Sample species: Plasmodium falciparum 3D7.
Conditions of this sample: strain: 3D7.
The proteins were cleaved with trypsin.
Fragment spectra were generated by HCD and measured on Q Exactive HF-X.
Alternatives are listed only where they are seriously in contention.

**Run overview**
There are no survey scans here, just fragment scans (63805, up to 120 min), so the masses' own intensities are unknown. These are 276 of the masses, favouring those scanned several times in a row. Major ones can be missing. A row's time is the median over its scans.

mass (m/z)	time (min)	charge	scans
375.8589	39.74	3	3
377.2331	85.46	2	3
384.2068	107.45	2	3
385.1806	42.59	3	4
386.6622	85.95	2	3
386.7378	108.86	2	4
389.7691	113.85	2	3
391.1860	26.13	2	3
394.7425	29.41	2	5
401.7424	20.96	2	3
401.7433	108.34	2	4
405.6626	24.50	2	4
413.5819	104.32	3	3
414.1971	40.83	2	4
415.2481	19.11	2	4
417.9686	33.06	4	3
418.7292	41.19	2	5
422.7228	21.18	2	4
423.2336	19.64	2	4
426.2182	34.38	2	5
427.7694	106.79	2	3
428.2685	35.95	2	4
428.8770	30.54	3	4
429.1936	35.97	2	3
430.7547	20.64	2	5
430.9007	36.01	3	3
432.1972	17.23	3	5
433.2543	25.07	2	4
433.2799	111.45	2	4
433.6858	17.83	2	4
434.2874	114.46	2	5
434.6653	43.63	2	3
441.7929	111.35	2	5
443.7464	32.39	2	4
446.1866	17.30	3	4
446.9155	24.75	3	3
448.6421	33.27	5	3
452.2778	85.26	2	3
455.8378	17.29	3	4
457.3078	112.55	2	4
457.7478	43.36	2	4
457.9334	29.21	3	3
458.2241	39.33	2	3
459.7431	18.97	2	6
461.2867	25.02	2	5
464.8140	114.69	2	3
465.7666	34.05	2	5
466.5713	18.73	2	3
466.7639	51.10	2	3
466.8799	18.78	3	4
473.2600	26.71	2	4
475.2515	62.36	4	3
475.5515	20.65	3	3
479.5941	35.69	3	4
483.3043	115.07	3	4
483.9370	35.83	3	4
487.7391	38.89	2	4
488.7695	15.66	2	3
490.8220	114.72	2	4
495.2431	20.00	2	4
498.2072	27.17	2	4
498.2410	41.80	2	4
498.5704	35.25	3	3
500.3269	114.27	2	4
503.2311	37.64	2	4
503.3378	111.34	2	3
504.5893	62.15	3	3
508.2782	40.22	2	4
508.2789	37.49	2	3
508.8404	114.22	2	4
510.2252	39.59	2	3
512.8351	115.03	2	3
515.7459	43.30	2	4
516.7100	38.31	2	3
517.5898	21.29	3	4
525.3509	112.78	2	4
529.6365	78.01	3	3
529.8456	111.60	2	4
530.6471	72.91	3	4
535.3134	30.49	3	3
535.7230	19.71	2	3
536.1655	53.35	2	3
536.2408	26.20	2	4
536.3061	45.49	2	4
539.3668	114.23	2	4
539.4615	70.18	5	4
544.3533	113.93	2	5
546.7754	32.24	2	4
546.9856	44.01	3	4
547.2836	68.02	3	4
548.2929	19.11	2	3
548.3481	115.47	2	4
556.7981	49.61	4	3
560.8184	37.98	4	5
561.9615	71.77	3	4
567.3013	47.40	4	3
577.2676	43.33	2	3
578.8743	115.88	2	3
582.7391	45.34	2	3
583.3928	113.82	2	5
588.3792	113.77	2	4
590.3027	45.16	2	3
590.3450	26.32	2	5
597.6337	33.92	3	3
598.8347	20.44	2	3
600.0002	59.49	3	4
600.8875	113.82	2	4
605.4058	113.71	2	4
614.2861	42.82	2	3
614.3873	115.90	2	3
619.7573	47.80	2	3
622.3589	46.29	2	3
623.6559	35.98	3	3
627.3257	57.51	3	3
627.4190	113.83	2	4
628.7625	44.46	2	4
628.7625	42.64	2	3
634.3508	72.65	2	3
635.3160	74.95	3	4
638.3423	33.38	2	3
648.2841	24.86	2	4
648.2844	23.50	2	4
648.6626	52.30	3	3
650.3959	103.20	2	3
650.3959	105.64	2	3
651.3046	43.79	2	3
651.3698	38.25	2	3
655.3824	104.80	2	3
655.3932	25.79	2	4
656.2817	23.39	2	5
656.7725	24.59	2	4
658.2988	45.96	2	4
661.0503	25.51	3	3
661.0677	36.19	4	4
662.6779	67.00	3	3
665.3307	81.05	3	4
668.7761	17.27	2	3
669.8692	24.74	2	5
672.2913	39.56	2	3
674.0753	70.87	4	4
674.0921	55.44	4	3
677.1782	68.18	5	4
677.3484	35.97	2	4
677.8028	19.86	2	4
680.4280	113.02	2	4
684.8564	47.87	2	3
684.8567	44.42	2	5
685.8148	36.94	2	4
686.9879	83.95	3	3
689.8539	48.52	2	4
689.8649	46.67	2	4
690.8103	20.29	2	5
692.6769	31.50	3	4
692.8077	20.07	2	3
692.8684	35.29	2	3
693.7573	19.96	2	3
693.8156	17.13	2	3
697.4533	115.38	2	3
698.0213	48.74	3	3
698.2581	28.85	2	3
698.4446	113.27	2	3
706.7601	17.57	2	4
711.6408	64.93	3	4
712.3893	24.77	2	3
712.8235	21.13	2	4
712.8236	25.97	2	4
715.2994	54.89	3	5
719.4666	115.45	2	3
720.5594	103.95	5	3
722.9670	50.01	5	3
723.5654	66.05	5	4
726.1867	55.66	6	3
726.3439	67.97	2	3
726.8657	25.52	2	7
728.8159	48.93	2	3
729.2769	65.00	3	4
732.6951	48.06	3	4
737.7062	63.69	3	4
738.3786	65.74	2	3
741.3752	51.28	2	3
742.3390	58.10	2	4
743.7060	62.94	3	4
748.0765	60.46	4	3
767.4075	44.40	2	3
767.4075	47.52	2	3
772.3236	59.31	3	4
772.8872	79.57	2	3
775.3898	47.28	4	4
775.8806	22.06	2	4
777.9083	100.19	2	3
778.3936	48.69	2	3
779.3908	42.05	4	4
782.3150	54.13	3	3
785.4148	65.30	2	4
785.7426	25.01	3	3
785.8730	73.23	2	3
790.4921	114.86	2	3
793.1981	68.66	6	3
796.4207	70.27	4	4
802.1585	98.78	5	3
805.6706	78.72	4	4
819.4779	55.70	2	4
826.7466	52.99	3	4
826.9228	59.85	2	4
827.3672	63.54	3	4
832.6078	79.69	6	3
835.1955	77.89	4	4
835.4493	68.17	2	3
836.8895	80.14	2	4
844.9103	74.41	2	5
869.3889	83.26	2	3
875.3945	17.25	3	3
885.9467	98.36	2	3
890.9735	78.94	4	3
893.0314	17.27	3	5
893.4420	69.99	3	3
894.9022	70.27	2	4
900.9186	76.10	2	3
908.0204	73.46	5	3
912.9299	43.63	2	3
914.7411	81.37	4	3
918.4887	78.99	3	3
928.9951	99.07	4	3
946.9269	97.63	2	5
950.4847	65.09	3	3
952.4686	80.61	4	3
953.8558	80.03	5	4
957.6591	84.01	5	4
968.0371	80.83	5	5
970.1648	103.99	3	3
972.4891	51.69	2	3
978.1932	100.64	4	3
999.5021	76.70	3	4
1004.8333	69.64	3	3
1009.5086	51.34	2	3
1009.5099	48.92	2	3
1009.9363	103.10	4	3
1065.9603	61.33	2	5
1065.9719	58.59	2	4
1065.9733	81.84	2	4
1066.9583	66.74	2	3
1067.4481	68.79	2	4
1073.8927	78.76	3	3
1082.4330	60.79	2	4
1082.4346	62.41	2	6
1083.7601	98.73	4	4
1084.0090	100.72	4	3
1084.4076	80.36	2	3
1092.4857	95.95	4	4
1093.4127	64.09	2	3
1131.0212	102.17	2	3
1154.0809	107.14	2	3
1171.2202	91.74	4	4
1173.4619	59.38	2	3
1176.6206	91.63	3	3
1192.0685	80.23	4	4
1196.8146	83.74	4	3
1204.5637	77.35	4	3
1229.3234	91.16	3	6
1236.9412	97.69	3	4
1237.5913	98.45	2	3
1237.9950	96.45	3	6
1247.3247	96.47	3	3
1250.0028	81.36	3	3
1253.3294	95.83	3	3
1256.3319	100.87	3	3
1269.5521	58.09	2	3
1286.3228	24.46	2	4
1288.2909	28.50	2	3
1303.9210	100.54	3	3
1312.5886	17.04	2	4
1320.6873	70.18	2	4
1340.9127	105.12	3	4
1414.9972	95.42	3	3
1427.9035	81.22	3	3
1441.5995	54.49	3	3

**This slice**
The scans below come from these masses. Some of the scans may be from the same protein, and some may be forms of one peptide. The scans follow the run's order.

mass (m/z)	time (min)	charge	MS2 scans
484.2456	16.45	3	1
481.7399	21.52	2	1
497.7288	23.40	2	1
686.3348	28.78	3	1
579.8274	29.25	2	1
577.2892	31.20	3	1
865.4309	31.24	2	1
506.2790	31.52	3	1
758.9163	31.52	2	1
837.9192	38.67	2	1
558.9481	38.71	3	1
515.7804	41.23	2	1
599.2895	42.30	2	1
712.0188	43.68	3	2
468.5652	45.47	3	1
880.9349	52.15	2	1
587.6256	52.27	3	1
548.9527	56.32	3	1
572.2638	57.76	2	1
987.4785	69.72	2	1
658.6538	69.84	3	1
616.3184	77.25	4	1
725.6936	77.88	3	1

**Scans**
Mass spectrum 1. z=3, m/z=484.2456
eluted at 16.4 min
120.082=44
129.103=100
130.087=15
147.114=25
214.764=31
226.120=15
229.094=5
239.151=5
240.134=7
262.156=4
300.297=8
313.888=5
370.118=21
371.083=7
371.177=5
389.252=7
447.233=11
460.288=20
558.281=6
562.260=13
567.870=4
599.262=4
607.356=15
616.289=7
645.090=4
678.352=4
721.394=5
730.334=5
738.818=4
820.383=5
Peak assignments: 147.114 -> y1 +K, 389.252 -> y3 +NK, 460.288 -> y4 +A, 607.356 -> y5 +F, 616.289 -> b5, 730.334 -> b6 +N, 129.103 -> y1-H2O, 130.087 -> y1-NH3, 239.151 -> b2-H2O, 240.134 -> b2-NH3, 371.177 -> b3-NH3, 599.262 -> b5-NH3, 229.094 -> int(NN), 120.082 -> imm(F)
Best hit: KQMNNNNFANKK (very strong, 99%)
From: Clustered-asparagine-rich protein (P13824)

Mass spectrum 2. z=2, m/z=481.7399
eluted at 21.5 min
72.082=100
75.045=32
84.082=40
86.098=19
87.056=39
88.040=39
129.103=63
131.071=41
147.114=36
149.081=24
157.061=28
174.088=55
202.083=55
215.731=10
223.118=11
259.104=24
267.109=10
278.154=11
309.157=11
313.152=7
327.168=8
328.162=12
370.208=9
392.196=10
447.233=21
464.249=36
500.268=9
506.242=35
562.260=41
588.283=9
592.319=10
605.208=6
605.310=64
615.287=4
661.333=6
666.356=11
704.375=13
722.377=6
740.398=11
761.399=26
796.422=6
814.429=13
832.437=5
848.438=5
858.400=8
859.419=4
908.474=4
Peak assignments: 147.114 -> y1 +K, 278.154 -> y2 +M, 392.196 -> y3 +N, 506.242 -> y4 +N, 605.310 -> y5 +V, 704.375 -> y6 +V, 761.399 -> y7 +G, 848.438 -> y8 +S, 202.083 -> b2 +NS, 259.104 -> b3 +G, 129.103 -> y1-H2O, 588.283 -> y5-NH3, 87.056 -> a1, 174.088 -> a2, 328.162 -> int(VNN), 370.208 -> int(GVVN), 72.082 -> imm(V), 84.082 -> imm(K-NH3)
Best hit: NSGVVNNMK (very strong, 99%)
From: PRE-binding protein (PF3D7_1011800, Q8IJS7)

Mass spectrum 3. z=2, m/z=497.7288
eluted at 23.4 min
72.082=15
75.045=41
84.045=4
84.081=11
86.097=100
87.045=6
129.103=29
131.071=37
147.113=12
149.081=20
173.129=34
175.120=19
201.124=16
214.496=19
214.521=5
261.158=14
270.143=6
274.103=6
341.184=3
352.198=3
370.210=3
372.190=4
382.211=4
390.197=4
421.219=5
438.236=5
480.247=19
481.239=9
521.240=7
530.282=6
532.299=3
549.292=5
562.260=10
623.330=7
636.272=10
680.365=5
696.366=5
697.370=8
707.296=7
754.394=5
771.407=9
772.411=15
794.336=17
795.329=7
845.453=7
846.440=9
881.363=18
Peak assignments: 147.113 -> y1 +K, 261.158 -> y2 +N, 390.197 -> y3 +E, 521.240 -> y4 +M, 636.272 -> y5 +D, 707.296 -> y6 +A, 794.336 -> y7 +S, 881.363 -> y8 +S, 201.124 -> b2 +LS, 129.103 -> y1-H2O, 372.190 -> y3-H2O, 270.143 -> b3-H2O, 341.184 -> b4-H2O, 173.129 -> a2, 274.103 -> int(SAD), 84.045 -> imm(E-H2O), 84.081 -> imm(K-NH3), 86.097 -> imm(L/I)
Best hit: LSSADMENK (very strong, 99%)
From: PRE-binding protein (PF3D7_1011800, Q8IJS7)

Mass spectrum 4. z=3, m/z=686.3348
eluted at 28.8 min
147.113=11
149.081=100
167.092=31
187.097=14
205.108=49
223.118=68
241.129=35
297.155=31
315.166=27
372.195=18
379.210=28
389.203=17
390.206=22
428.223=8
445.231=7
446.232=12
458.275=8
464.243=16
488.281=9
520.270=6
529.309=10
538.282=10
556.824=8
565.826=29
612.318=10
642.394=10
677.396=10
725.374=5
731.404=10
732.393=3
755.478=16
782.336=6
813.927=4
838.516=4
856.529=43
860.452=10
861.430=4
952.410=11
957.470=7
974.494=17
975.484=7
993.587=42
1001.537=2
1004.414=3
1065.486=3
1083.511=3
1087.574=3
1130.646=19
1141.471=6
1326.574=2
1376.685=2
Peak assignments: 147.113 -> y1 +K, 731.404 -> y6, 860.452 -> y7 +E, 974.494 -> y8 +N, 1087.574 -> y9 +L, 1376.685 -> y12 +TST, 813.927 -> y14(2+) +HI, 782.336 -> b7, 1083.511 -> b10 +STL, 1326.574 -> b12 +NE, 957.470 -> y8-NH3, 952.410 -> b9-H2O, 1065.486 -> b10-H2O
Best hit: NDNSHITSTLNENDKNLK (strong, 90%)
From: P-type Ca(2+) transporter (PF3D7_0106300, Q76NN8)
Probable second peptide in the scan: IQHHTLLASPVR (2+), giving 379.210 -> b3, 458.275 -> y4, 529.309 -> y5, 642.394 -> y6, 755.478 -> y7, 856.529 -> y8, 993.587 -> y9, 1130.646 -> y10

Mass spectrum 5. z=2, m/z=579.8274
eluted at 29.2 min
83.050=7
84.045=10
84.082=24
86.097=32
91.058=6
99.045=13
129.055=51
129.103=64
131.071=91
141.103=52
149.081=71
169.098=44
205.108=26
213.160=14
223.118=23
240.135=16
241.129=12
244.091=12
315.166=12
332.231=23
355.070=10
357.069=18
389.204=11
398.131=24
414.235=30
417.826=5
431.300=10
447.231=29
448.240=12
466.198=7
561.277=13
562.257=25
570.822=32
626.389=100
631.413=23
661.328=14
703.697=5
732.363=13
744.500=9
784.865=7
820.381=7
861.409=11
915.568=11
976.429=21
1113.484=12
Peak assignments: 332.231 -> y3 +GKK, 431.300 -> y4 +V, 631.413 -> y6 +SL, 744.500 -> y7 +L, 915.568 -> y9 +NG, 244.091 -> b2 +QD, 129.103 -> y1-H2O, 398.131 -> b4-NH3, 570.822 -> p-H2O(2+), 84.045 -> imm(Q-NH3), 84.082 -> imm(K-NH3), 86.097 -> imm(L/I)
Best hit: QDNGLSLVGKK (very strong, 99%)
From: PRE-binding protein (PF3D7_1011800, Q8IJS7)

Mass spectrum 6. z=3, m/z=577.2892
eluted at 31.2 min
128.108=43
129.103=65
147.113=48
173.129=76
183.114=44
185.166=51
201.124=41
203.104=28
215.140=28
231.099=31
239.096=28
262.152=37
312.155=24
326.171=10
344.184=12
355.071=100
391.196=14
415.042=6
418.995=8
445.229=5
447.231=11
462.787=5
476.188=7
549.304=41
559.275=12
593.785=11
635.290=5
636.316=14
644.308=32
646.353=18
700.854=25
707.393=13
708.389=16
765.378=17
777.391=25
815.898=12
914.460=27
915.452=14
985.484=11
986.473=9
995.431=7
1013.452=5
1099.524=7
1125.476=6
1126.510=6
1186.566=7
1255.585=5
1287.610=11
Peak assignments: 147.113 -> y1 +K, 646.353 -> y6, 777.391 -> y7 +M, 914.460 -> y8 +H, 985.484 -> y9 +A, 1099.524 -> y10 +N, 1186.566 -> y11 +S, 593.785 -> y11(2+), 1287.610 -> y12 +T, 644.308 -> y12(2+), 700.854 -> y13(2+) +L, 765.378 -> y14(2+) +E, 815.898 -> y15(2+) +T, 201.124 -> b2 +VT, 1255.585 -> b12, 129.103 -> y1-H2O, 183.114 -> b2-H2O, 312.155 -> b3-H2O, 173.129 -> a2, 203.104 -> int(TE-CO), 215.140 -> int(LT), 231.099 -> int(TE), 326.171 -> int(TEL-H2O), 344.184 -> int(TEL), 445.229 -> int(TELT)
Best hit: VTELTSNAHMNGSIQK (very strong, 99%)
From: PRE-binding protein (PF3D7_1011800, Q8IJS7)

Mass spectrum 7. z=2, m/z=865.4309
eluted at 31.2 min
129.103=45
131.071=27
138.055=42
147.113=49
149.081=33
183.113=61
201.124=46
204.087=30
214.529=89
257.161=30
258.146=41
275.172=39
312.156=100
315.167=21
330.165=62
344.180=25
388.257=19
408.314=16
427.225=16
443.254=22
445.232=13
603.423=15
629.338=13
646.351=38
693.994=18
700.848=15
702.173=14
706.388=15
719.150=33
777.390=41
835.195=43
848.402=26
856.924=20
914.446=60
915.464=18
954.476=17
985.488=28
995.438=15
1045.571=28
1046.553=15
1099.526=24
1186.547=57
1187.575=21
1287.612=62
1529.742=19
The same neutral mass as scan 6, at another charge and at about the same time. Shared peaks include scan 6's y6, y7, y8, y9, y10, y11, y12 and y13(2+).
Peak assignments: 147.113 -> y1 +K, 275.172 -> y2 +Q, 388.257 -> y3 +I, 646.351 -> y6 +NGS, 777.390 -> y7 +M, 914.446 -> y8 +H, 985.488 -> y9 +A, 1099.526 -> y10 +N, 1186.547 -> y11 +S, 1287.612 -> y12 +T, 700.848 -> y13(2+) +L, 1529.742 -> y14 +E, 201.124 -> b2 +VT, 330.165 -> b3 +E, 443.254 -> b4 +L, 129.103 -> y1-H2O, 257.161 -> y2-H2O, 258.146 -> y2-NH3, 629.338 -> y6-NH3, 183.113 -> b2-H2O, 312.156 -> b3-H2O, 856.924 -> p-NH3(2+), 344.180 -> int(TEL), 445.232 -> int(TELT)
Best hit: VTELTSNAHMNGSIQK (very strong, 99%)
From: PRE-binding protein (PF3D7_1011800, Q8IJS7)

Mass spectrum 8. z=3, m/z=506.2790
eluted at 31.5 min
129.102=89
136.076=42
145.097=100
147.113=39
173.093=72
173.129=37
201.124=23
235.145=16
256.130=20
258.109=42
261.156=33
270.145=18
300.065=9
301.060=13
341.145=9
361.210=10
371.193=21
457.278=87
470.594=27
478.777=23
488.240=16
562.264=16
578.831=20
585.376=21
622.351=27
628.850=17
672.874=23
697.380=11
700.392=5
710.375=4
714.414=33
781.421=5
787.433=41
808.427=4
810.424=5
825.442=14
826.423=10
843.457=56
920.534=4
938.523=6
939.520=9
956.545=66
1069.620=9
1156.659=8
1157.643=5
Peak assignments: 147.113 -> y1 +K, 261.156 -> y2 +N, 457.278 -> y4 +PV, 585.376 -> y5 +K, 714.414 -> y6 +E, 843.457 -> y7 +E, 956.545 -> y8 +L, 478.777 -> y8(2+), 1069.620 -> y9 +I, 1156.659 -> y10 +S, 578.831 -> y10(2+), 622.351 -> y11(2+) +S, 672.874 -> y12(2+) +T, 173.093 -> b2 +AT, 628.850 -> b12(2+), 129.102 -> y1-H2O, 825.442 -> y7-H2O, 826.423 -> y7-NH3, 938.523 -> y8-H2O, 939.520 -> y8-NH3, 256.130 -> b3-H2O, 145.097 -> a2, 173.129 -> int(SI-CO), 201.124 -> int(SI)
Best hit: ATTSSILEEKPVNK (very strong, 99%)
From: PRE-binding protein (PF3D7_1011800, Q8IJS7)

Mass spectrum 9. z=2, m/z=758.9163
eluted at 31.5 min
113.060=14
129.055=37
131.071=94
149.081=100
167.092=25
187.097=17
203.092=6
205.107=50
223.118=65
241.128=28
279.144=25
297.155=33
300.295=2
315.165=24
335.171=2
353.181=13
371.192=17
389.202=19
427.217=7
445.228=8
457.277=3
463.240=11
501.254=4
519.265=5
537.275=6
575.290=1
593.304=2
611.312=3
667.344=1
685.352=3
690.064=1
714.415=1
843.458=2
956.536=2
The same neutral mass as scan 8, in a different charge state and at about the same time. The peaks in common include that scan's y4, y6, y7 and y8.
Peak assignments: 457.277 -> y4, 714.415 -> y6 +EK, 843.458 -> y7 +E, 956.536 -> y8 +L
Best hit: ATTSSILEEKPVNK (strong, 90%)
From: PRE-binding protein (PF3D7_1011800, Q8IJS7)

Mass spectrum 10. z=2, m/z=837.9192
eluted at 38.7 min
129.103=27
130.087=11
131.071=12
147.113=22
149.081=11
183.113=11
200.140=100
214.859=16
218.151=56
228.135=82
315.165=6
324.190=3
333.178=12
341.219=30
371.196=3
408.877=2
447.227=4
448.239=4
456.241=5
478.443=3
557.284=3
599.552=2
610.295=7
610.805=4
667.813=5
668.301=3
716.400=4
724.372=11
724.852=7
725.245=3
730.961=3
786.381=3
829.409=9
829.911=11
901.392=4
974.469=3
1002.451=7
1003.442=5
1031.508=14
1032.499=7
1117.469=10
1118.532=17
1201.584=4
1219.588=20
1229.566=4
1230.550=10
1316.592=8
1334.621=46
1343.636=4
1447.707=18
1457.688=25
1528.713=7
Peak assignments: 147.113 -> y1 +K, 218.151 -> y2 +A, 333.178 -> y3 +D, 716.400 -> y6 +RNI, 1031.508 -> y9 +GEE, 1118.532 -> y10 +S, 1219.588 -> y11 +T, 610.295 -> y11(2+), 1334.621 -> y12 +D, 667.813 -> y12(2+), 1447.707 -> y13 +I, 228.135 -> b2 +NL, 341.219 -> b3 +I, 456.241 -> b4 +D, 557.284 -> b5 +T, 1229.566 -> b11, 1457.688 -> b13 +ID, 1528.713 -> b14 +A, 129.103 -> y1-H2O, 130.087 -> y1-NH3, 315.165 -> y3-H2O, 1201.584 -> y11-H2O, 1316.592 -> y12-H2O, 324.190 -> b3-NH3, 200.140 -> a2, 829.409 -> p-NH3(2+), 829.911 -> p-NH3(2+) iso1
Best hit: NLIDTSGEERNIDAK (very strong, 99%)
From: Clustered-asparagine-rich protein (P13824)

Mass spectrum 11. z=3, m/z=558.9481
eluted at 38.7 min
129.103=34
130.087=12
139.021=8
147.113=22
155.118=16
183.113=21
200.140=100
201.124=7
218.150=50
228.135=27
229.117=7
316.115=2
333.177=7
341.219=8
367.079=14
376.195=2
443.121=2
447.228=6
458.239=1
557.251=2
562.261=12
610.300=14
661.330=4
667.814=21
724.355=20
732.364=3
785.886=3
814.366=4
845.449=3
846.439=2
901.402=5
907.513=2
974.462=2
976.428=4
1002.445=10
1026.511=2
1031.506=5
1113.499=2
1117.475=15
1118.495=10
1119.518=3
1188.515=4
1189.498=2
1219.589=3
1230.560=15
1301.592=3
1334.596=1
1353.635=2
Same neutral mass as scan 10, at another charge and at about the same time. The peaks in common include that scan's b3, y1, y2, y3, y9, y11, y11(2+) and y12(2+).
Peak assignments: 147.113 -> y1 +K, 218.150 -> y2 +A, 333.177 -> y3 +D, 845.449 -> y7, 1031.506 -> y9 +GE, 1219.589 -> y11 +TS, 610.300 -> y11(2+), 667.814 -> y12(2+) +D, 724.355 -> y13(2+) +I, 228.135 -> b2 +NL, 341.219 -> b3 +I, 129.103 -> y1-H2O, 130.087 -> y1-NH3, 201.124 -> y2-NH3, 200.140 -> a2, 229.117 -> int(ID), 316.115 -> int(GEE)
Best hit: NLIDTSGEERNIDAK (very strong, 99%)
From: Clustered-asparagine-rich protein (P13824)

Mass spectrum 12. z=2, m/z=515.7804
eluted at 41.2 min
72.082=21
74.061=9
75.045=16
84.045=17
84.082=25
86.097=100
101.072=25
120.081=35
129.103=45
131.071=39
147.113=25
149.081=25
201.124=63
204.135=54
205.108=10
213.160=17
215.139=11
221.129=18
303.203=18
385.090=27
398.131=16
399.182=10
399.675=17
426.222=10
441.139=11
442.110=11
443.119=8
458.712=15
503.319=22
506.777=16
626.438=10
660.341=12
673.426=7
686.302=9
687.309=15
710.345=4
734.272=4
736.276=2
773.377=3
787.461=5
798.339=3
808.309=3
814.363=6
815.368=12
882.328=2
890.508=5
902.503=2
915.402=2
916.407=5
Compared with scan 5, this peptide measures about 128.09 Da lighter. Moved by the same mass: scan 5's y3 to 204.135 (y2 here), y4 to 303.203 (y3 here), y6 to 503.319 (y5 here).
Peak assignments: 147.113 -> y1 +K, 204.135 -> y2 +G, 303.203 -> y3 +V, 503.319 -> y5 +SL, 673.426 -> y7 +GL, 902.503 -> y9 +DN, 129.103 -> y1-H2O, 398.131 -> b4-NH3, 710.345 -> b7-H2O, 101.072 -> a1, 506.777 -> p-H2O(2+), 72.082 -> imm(V), 84.045 -> imm(Q-NH3), 84.082 -> imm(K-NH3), 86.097 -> imm(L/I)
Best hit: QDNGLSLVGK (very strong, 99%)
From: PRE-binding protein (PF3D7_1011800, Q8IJS7)

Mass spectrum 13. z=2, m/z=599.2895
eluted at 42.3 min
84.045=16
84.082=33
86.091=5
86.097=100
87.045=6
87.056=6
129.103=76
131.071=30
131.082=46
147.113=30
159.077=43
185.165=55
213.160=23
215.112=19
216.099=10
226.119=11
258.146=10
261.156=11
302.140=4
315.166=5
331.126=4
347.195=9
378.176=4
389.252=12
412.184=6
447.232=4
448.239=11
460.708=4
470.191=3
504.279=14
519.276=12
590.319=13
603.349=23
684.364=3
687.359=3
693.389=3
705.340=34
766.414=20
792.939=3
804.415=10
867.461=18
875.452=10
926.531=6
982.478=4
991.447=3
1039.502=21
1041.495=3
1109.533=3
Peak assignments: 389.252 -> y3 +TLR, 504.279 -> y4 +D, 603.349 -> y5 +V, 766.414 -> y6 +Y, 867.461 -> y7 +T, 982.478 -> y8 +D, 1039.502 -> y9 +G, 159.077 -> b2 +SA, 216.099 -> b3 +G, 331.126 -> b4 +D, 131.082 -> a2, 86.097 -> imm(L/I)
Best hit: SAGDTYVDTLR (very strong, 99%)
From: Uncharacterized protein PF3D7_1404800 (PF14_0045, Q8IM46)

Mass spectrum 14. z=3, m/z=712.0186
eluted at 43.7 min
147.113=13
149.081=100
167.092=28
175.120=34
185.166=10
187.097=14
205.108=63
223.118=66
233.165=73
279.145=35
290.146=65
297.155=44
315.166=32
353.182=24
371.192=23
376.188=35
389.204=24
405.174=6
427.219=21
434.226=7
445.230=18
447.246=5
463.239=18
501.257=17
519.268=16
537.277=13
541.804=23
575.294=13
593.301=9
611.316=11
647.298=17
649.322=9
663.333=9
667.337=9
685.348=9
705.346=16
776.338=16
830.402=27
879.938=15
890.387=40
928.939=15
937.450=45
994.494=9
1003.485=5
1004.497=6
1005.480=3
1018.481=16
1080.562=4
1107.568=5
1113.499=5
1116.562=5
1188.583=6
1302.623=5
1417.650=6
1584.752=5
Peak assignments: 175.120 -> y1 +R, 290.146 -> y2 +D, 405.174 -> y3 +D, 647.298 -> y5 +EL, 776.338 -> y6 +E, 890.387 -> y7 +N, 1018.481 -> y8 +K, 1188.583 -> y10 +GL, 1302.623 -> y11 +N, 1417.650 -> y12 +D, 830.402 -> y14(2+) +NK, 879.938 -> y15(2+) +V, 937.450 -> y16(2+) +D, 376.188 -> b3 +FLD, 1003.485 -> b9, 1116.562 -> b10 +L, 928.939 -> y16-NH3(2+), 233.165 -> a2
Best hit: FLDVNKDNGLKNEELDDR (very strong, 99%)
From: P-type Ca(2+) transporter (PF3D7_0106300, Q76NN8)

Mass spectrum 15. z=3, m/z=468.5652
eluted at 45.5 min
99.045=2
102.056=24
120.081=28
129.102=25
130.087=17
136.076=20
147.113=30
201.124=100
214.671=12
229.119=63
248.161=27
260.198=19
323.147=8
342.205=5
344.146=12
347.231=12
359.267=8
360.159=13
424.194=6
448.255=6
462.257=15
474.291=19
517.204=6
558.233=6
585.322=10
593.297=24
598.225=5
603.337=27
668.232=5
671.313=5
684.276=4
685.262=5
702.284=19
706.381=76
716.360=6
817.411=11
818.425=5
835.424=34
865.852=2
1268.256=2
Peak assignments: 147.113 -> y1 +K, 260.198 -> y2 +L, 359.267 -> y3 +V, 474.291 -> y4 +D, 603.337 -> y5 +E, 323.147 -> b3 +NAH, 424.194 -> b4 +T, 702.284 -> b6 +YD, 129.102 -> y1-H2O, 130.087 -> y1-NH3, 585.322 -> y5-H2O, 684.276 -> b6-H2O, 685.262 -> b6-NH3, 344.146 -> int(DVE), 517.204 -> int(HTYD), 102.056 -> imm(E), 136.076 -> imm(Y)
Best hit: NAHTYDVEDVLK (very strong, 99%)
From: P-type Ca(2+) transporter (PF3D7_0106300, Q76NN8)
Probable second peptide in the scan: VELMDVTK (2+), giving 229.119 -> b2, 248.161 -> y2, 342.205 -> b3, 347.231 -> y3, 462.257 -> y4, 593.297 -> y5, 706.381 -> y6, 835.424 -> y7

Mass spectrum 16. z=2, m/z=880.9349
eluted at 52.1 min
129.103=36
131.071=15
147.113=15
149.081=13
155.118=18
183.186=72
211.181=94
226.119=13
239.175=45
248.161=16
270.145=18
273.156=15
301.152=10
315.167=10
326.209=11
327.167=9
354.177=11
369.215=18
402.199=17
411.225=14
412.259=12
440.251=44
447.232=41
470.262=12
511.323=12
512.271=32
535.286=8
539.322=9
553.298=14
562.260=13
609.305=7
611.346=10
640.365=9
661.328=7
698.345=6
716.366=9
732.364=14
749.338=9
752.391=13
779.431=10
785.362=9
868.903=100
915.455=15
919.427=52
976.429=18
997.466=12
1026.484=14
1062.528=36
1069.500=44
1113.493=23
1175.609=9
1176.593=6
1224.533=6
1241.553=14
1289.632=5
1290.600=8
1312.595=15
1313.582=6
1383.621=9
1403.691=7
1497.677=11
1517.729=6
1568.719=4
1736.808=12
Peak assignments: 147.113 -> y1 +K, 248.161 -> y2 +T, 752.391 -> y6, 915.455 -> y7 +Y, 1062.528 -> y8 +F, 1175.609 -> y9 +I, 1289.632 -> y10 +N, 1403.691 -> y11 +N, 1517.729 -> y12 +N, 129.103 -> y1-H2O, 226.119 -> b2-H2O, 1383.621 -> b11-NH3
Best hit: DKNNNIFYYNNLTK (strong, 90%)
From: Clustered-asparagine-rich protein (P13824)

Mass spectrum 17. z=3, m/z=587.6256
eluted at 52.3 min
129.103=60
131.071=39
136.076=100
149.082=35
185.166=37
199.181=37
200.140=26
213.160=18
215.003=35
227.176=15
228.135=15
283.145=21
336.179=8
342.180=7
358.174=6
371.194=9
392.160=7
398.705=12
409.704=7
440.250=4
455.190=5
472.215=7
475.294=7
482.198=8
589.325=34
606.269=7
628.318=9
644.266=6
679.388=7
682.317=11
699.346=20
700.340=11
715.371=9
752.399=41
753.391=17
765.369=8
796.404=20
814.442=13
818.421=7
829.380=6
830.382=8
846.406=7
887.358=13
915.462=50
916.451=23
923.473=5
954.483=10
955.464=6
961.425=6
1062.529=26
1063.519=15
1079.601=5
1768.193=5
The same neutral mass as scan 16, at another charge and at about the same time. Recurring here: scan 16's y6, y7 and y8.
Peak assignments: 475.294 -> y4, 752.399 -> y6 +YN, 915.462 -> y7 +Y, 1062.529 -> y8 +F, 358.174 -> b3 +DKN, 472.215 -> b4 +N, 699.346 -> b6 +NI, 846.406 -> b7 +F, 129.103 -> y1-H2O, 455.190 -> b4-NH3, 682.317 -> b6-NH3, 829.380 -> b7-NH3, 818.421 -> a7, 342.180 -> int(NNI), 392.160 -> int(YNN), 136.076 -> imm(Y)
Best hit: DKNNNIFYYNNLTK (very strong, 99%)
From: Clustered-asparagine-rich protein (P13824)

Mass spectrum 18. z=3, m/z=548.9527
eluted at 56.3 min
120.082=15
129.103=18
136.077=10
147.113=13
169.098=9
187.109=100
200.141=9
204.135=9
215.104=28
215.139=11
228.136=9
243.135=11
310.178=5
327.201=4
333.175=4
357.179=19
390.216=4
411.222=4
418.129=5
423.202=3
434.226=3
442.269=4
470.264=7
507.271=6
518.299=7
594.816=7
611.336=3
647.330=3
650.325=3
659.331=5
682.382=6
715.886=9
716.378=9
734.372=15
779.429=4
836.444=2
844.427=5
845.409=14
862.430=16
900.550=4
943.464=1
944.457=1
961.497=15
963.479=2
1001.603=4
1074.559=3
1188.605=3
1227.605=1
Peak assignments: 147.113 -> y1 +K, 204.135 -> y2 +G, 333.175 -> y3 +E, 518.299 -> y5 +GK, 647.330 -> y6 +E, 734.372 -> y7 +S, 862.430 -> y8 +Q, 961.497 -> y9 +V, 1074.559 -> y10 +L, 1188.605 -> y11 +N, 594.816 -> y11(2+), 659.331 -> y12(2+) +E, 715.886 -> y13(2+) +L, 215.104 -> b2 +DV, 129.103 -> y1-H2O, 844.427 -> y8-H2O, 845.409 -> y8-NH3, 423.202 -> y8-NH3(2+), 944.457 -> y9-NH3, 650.325 -> y12-H2O(2+), 310.178 -> b3-H2O, 187.109 -> a2, 200.141 -> int(NL-CO), 215.139 -> int(LE-CO), 228.136 -> int(NL), 243.135 -> int(LE), 327.201 -> int(NLV), 357.179 -> int(LEN), 470.264 -> int(LENL)
Best hit: DVLENLVQSEGKEGK (very strong, 99%)
From: PRE-binding protein (PF3D7_1011800, Q8IJS7)

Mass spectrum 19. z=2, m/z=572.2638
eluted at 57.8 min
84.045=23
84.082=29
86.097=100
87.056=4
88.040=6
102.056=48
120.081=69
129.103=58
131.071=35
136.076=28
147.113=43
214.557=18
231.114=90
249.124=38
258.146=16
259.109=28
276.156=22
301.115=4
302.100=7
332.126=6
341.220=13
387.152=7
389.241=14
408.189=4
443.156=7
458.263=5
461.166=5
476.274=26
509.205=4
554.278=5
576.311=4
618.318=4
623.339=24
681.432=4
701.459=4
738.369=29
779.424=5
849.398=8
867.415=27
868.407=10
Peak assignments: 147.113 -> y1 +K, 276.156 -> y2 +E, 389.241 -> y3 +L, 476.274 -> y4 +S, 623.339 -> y5 +F, 738.369 -> y6 +D, 867.415 -> y7 +E, 129.103 -> y1-H2O, 258.146 -> y2-H2O, 458.263 -> y4-H2O, 849.398 -> y7-H2O, 259.109 -> b2-H2O, 102.056 -> a1, 249.124 -> a2, 84.045 -> imm(E-H2O), 84.082 -> imm(K-NH3), 86.097 -> imm(L/I), 88.040 -> imm(D), 120.081 -> imm(F)
Best hit: EFEDFSLEK (very strong, 99%)
From: P-type Ca(2+) transporter (PF3D7_0106300, Q76NN8)

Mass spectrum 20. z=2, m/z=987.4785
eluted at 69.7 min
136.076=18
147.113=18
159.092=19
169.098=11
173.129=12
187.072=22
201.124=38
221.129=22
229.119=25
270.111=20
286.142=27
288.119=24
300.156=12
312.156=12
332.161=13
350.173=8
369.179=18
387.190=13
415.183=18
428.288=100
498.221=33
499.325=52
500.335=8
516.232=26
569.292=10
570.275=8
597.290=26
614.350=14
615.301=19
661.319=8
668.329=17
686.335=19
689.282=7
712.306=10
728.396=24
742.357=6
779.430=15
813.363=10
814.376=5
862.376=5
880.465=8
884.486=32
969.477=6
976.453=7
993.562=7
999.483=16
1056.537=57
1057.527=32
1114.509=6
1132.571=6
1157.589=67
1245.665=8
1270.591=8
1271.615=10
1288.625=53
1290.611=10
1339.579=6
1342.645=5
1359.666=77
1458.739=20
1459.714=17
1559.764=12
Peak assignments: 147.113 -> y1 +K, 428.288 -> y4 +PAL, 499.325 -> y5 +A, 614.350 -> y6 +D, 728.396 -> y7 +N, 884.486 -> y9 +GV, 1056.537 -> y11 +GD, 1157.589 -> y12 +T, 1288.625 -> y13 +M, 1359.666 -> y14 +A, 1458.739 -> y15 +V, 229.119 -> b2 +DL, 286.142 -> b3 +G, 415.183 -> b4 +E, 516.232 -> b5 +T, 615.301 -> b6 +V, 686.335 -> b7 +A, 1342.645 -> y14-NH3, 498.221 -> b5-H2O, 597.290 -> b6-H2O, 668.329 -> b7-H2O, 201.124 -> a2, 387.190 -> a4, 169.098 -> int(AP), 187.072 -> int(GE), 270.111 -> int(GET-H2O), 288.119 -> int(GET), 300.156 -> int(LGE)
Best hit: DLGETVAMTGDGVNDAPALK (very strong, 99%)
From: P-type Ca(2+) transporter (PF3D7_0106300, Q76NN8)

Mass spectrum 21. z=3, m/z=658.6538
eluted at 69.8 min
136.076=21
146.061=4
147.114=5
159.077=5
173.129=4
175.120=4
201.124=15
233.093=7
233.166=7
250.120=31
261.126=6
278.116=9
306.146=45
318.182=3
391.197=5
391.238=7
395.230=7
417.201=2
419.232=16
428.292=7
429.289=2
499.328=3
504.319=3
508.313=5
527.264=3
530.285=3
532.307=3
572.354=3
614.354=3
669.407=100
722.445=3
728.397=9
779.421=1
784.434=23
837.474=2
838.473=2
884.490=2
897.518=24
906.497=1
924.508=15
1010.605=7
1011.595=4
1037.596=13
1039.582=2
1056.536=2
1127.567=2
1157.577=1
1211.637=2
The same neutral mass as scan 20, at another charge and at about the same time. Recurring here: that scan's y1, y4, y5, y6, y7, y9, y11 and y12.
Peak assignments: 147.114 -> y1 +K, 428.292 -> y4 +PAL, 499.328 -> y5 +A, 614.354 -> y6 +D, 728.397 -> y7 +N, 884.490 -> y9 +GV, 1056.536 -> y11 +GD, 1157.577 -> y12 +T, 201.124 -> a2
Best hit: DLGETVAMTGDGVNDAPALK (strong, 90%)
From: P-type Ca(2+) transporter (PF3D7_0106300, Q76NN8)

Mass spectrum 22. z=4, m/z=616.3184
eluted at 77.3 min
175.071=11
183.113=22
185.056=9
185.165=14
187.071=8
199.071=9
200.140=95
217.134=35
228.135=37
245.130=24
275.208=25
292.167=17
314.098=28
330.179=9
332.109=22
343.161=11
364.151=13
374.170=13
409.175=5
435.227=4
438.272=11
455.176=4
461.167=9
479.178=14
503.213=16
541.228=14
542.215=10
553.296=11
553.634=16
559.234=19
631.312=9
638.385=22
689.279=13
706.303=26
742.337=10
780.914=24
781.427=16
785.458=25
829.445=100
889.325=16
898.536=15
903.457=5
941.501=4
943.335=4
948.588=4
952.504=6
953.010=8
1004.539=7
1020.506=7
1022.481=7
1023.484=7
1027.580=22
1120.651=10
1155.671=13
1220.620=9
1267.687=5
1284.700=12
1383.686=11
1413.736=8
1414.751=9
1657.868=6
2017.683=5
Peak assignments: 275.208 -> y2 +KK, 438.272 -> y3 +Y, 638.385 -> y5 +SL, 785.458 -> y6 +F, 898.536 -> y7 +I, 1027.580 -> y8 +E, 1155.671 -> y9 +K, 1284.700 -> y10 +E, 1413.736 -> y11 +E, 780.914 -> y12(2+) +F, 1657.868 -> y13 +P, 829.445 -> y13(2+), 553.296 -> y13(3+), 952.504 -> y15(2+) +FV, 228.135 -> b2 +NL, 343.161 -> b3 +D, 559.234 -> b5 +SE, 706.303 -> b6 +F, 1267.687 -> y10-NH3, 541.228 -> b5-H2O, 542.215 -> b5-NH3, 689.279 -> b6-NH3, 200.140 -> a2, 217.134 -> int(PF-CO), 245.130 -> int(PF), 292.167 -> int(YK), 314.098 -> int(DSE-H2O), 332.109 -> int(DSE), 364.151 -> int(SEF), 374.170 -> int(PFE), 479.178 -> int(DSEF), 503.213 -> int(PFEE), 553.634 -> y13(3+) iso1, 953.010 -> y15(2+) iso1, 1414.751 -> y11 iso1
Best hit: NLDSEFVPFEEKEIFSLYKK (very strong, 99%)
From: PRE-binding protein (PF3D7_1011800, Q8IJS7)

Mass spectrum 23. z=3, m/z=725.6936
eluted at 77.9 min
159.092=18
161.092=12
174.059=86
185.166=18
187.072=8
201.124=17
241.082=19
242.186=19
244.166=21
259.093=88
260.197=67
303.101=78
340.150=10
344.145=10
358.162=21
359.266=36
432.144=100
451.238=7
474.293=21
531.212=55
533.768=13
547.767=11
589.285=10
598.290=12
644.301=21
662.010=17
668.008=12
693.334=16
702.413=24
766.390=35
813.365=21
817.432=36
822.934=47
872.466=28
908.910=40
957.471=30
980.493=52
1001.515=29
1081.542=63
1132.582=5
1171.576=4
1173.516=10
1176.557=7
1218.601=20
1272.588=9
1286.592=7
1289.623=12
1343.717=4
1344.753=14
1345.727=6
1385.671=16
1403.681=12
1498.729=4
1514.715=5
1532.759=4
Compared with scan 15, the neutral mass is about 771.39 Da heavier. The peaks in common include that scan's y2, y3 and y4.
Peak assignments: 260.197 -> y2 +LK, 359.266 -> y3 +V, 474.293 -> y4 +D, 817.432 -> y7 +DVE, 980.493 -> y8 +Y, 1081.542 -> y9 +T, 1218.601 -> y10 +H, 1403.681 -> y12 +NA, 766.390 -> y13(2+) +K, 822.934 -> y14(2+) +I, 872.466 -> y15(2+) +V, 1001.515 -> y17(2+) +EE, 668.008 -> y17(3+), 174.059 -> b1 +[+42.0106]-M, 303.101 -> b2 +E, 432.144 -> b3 +E, 531.212 -> b4 +V, 644.301 -> b5 +I, 957.471 -> b8 +KNA, 547.767 -> b9(2+) +H, 598.290 -> b10(2+) +T, 908.910 -> b15(2+), 242.186 -> y2-H2O, 1385.671 -> y12-H2O, 693.334 -> y12-H2O(2+), 589.285 -> b10-H2O(2+), 241.082 -> int(EE-H2O), 259.093 -> int(EE), 340.150 -> int(EEV-H2O), 344.145 -> int(DVE), 358.162 -> int(EEV)
Best hit: [+42.0106]-MEEVIKNAHTYDVEDVLK (very strong, 99%)
From: P-type Ca(2+) transporter (PF3D7_0106300, Q76NN8)

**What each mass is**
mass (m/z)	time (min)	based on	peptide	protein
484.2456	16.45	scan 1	KQMNNNNFANKK	Clustered-asparagine-rich protein (P13824)
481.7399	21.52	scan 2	NSGVVNNMK	PRE-binding protein (Q8IJS7)
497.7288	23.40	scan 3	LSSADMENK	PRE-binding protein (Q8IJS7)
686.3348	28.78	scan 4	NDNSHITSTLNENDKNLK	P-type Ca(2+) transporter (Q76NN8)
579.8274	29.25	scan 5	QDNGLSLVGKK	PRE-binding protein (Q8IJS7)
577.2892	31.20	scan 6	VTELTSNAHMNGSIQK	PRE-binding protein (Q8IJS7)
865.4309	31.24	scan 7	VTELTSNAHMNGSIQK	PRE-binding protein (Q8IJS7)
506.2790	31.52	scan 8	ATTSSILEEKPVNK	PRE-binding protein (Q8IJS7)
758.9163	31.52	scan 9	ATTSSILEEKPVNK	PRE-binding protein (Q8IJS7)
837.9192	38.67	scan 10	NLIDTSGEERNIDAK	Clustered-asparagine-rich protein (P13824)
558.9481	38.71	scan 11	NLIDTSGEERNIDAK	Clustered-asparagine-rich protein (P13824)
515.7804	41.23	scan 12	QDNGLSLVGK	PRE-binding protein (Q8IJS7)
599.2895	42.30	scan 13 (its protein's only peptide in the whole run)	SAGDTYVDTLR	PF14_0045 (rests on one peptide)
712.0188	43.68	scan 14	FLDVNKDNGLKNEELDDR	P-type Ca(2+) transporter (Q76NN8)
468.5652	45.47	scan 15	NAHTYDVEDVLK	P-type Ca(2+) transporter (Q76NN8)
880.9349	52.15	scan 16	DKNNNIFYYNNLTK	Clustered-asparagine-rich protein (P13824)
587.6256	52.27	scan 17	DKNNNIFYYNNLTK	Clustered-asparagine-rich protein (P13824)
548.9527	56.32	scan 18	DVLENLVQSEGKEGK	PRE-binding protein (Q8IJS7)
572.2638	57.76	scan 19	EFEDFSLEK	P-type Ca(2+) transporter (Q76NN8)
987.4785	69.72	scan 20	DLGETVAMTGDGVNDAPALK	P-type Ca(2+) transporter (Q76NN8)
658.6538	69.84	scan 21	DLGETVAMTGDGVNDAPALK	P-type Ca(2+) transporter (Q76NN8)
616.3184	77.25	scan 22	NLDSEFVPFEEKEIFSLYKK	PRE-binding protein (Q8IJS7)
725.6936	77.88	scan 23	[+42.0106]-MEEVIKNAHTYDVEDVLK	P-type Ca(2+) transporter (Q76NN8)

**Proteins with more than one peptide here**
- Scans 1, 10, 11, 16 and 17: 3 peptides of Clustered-asparagine-rich protein (P13824). These scans cover residues 53-64, 88-102 and 315-328 of its 443 residues.
- Scans 2, 3, 5, 6, 7, 8, 9, 12, 18 and 22: 8 peptides of PRE-binding protein (PF3D7_1011800, Q8IJS7). These scans cover residues 5-27, 49-64, 318-326, 662-681, 700-710 and 851-865 of its 1139 residues.
- Scans 4, 14, 15, 19, 20, 21 and 23: 6 peptides of P-type Ca(2+) transporter (PF3D7_0106300, Q76NN8). These scans cover residues 1-36, 594-611, 866-874 and 904-923 of its 1228 residues.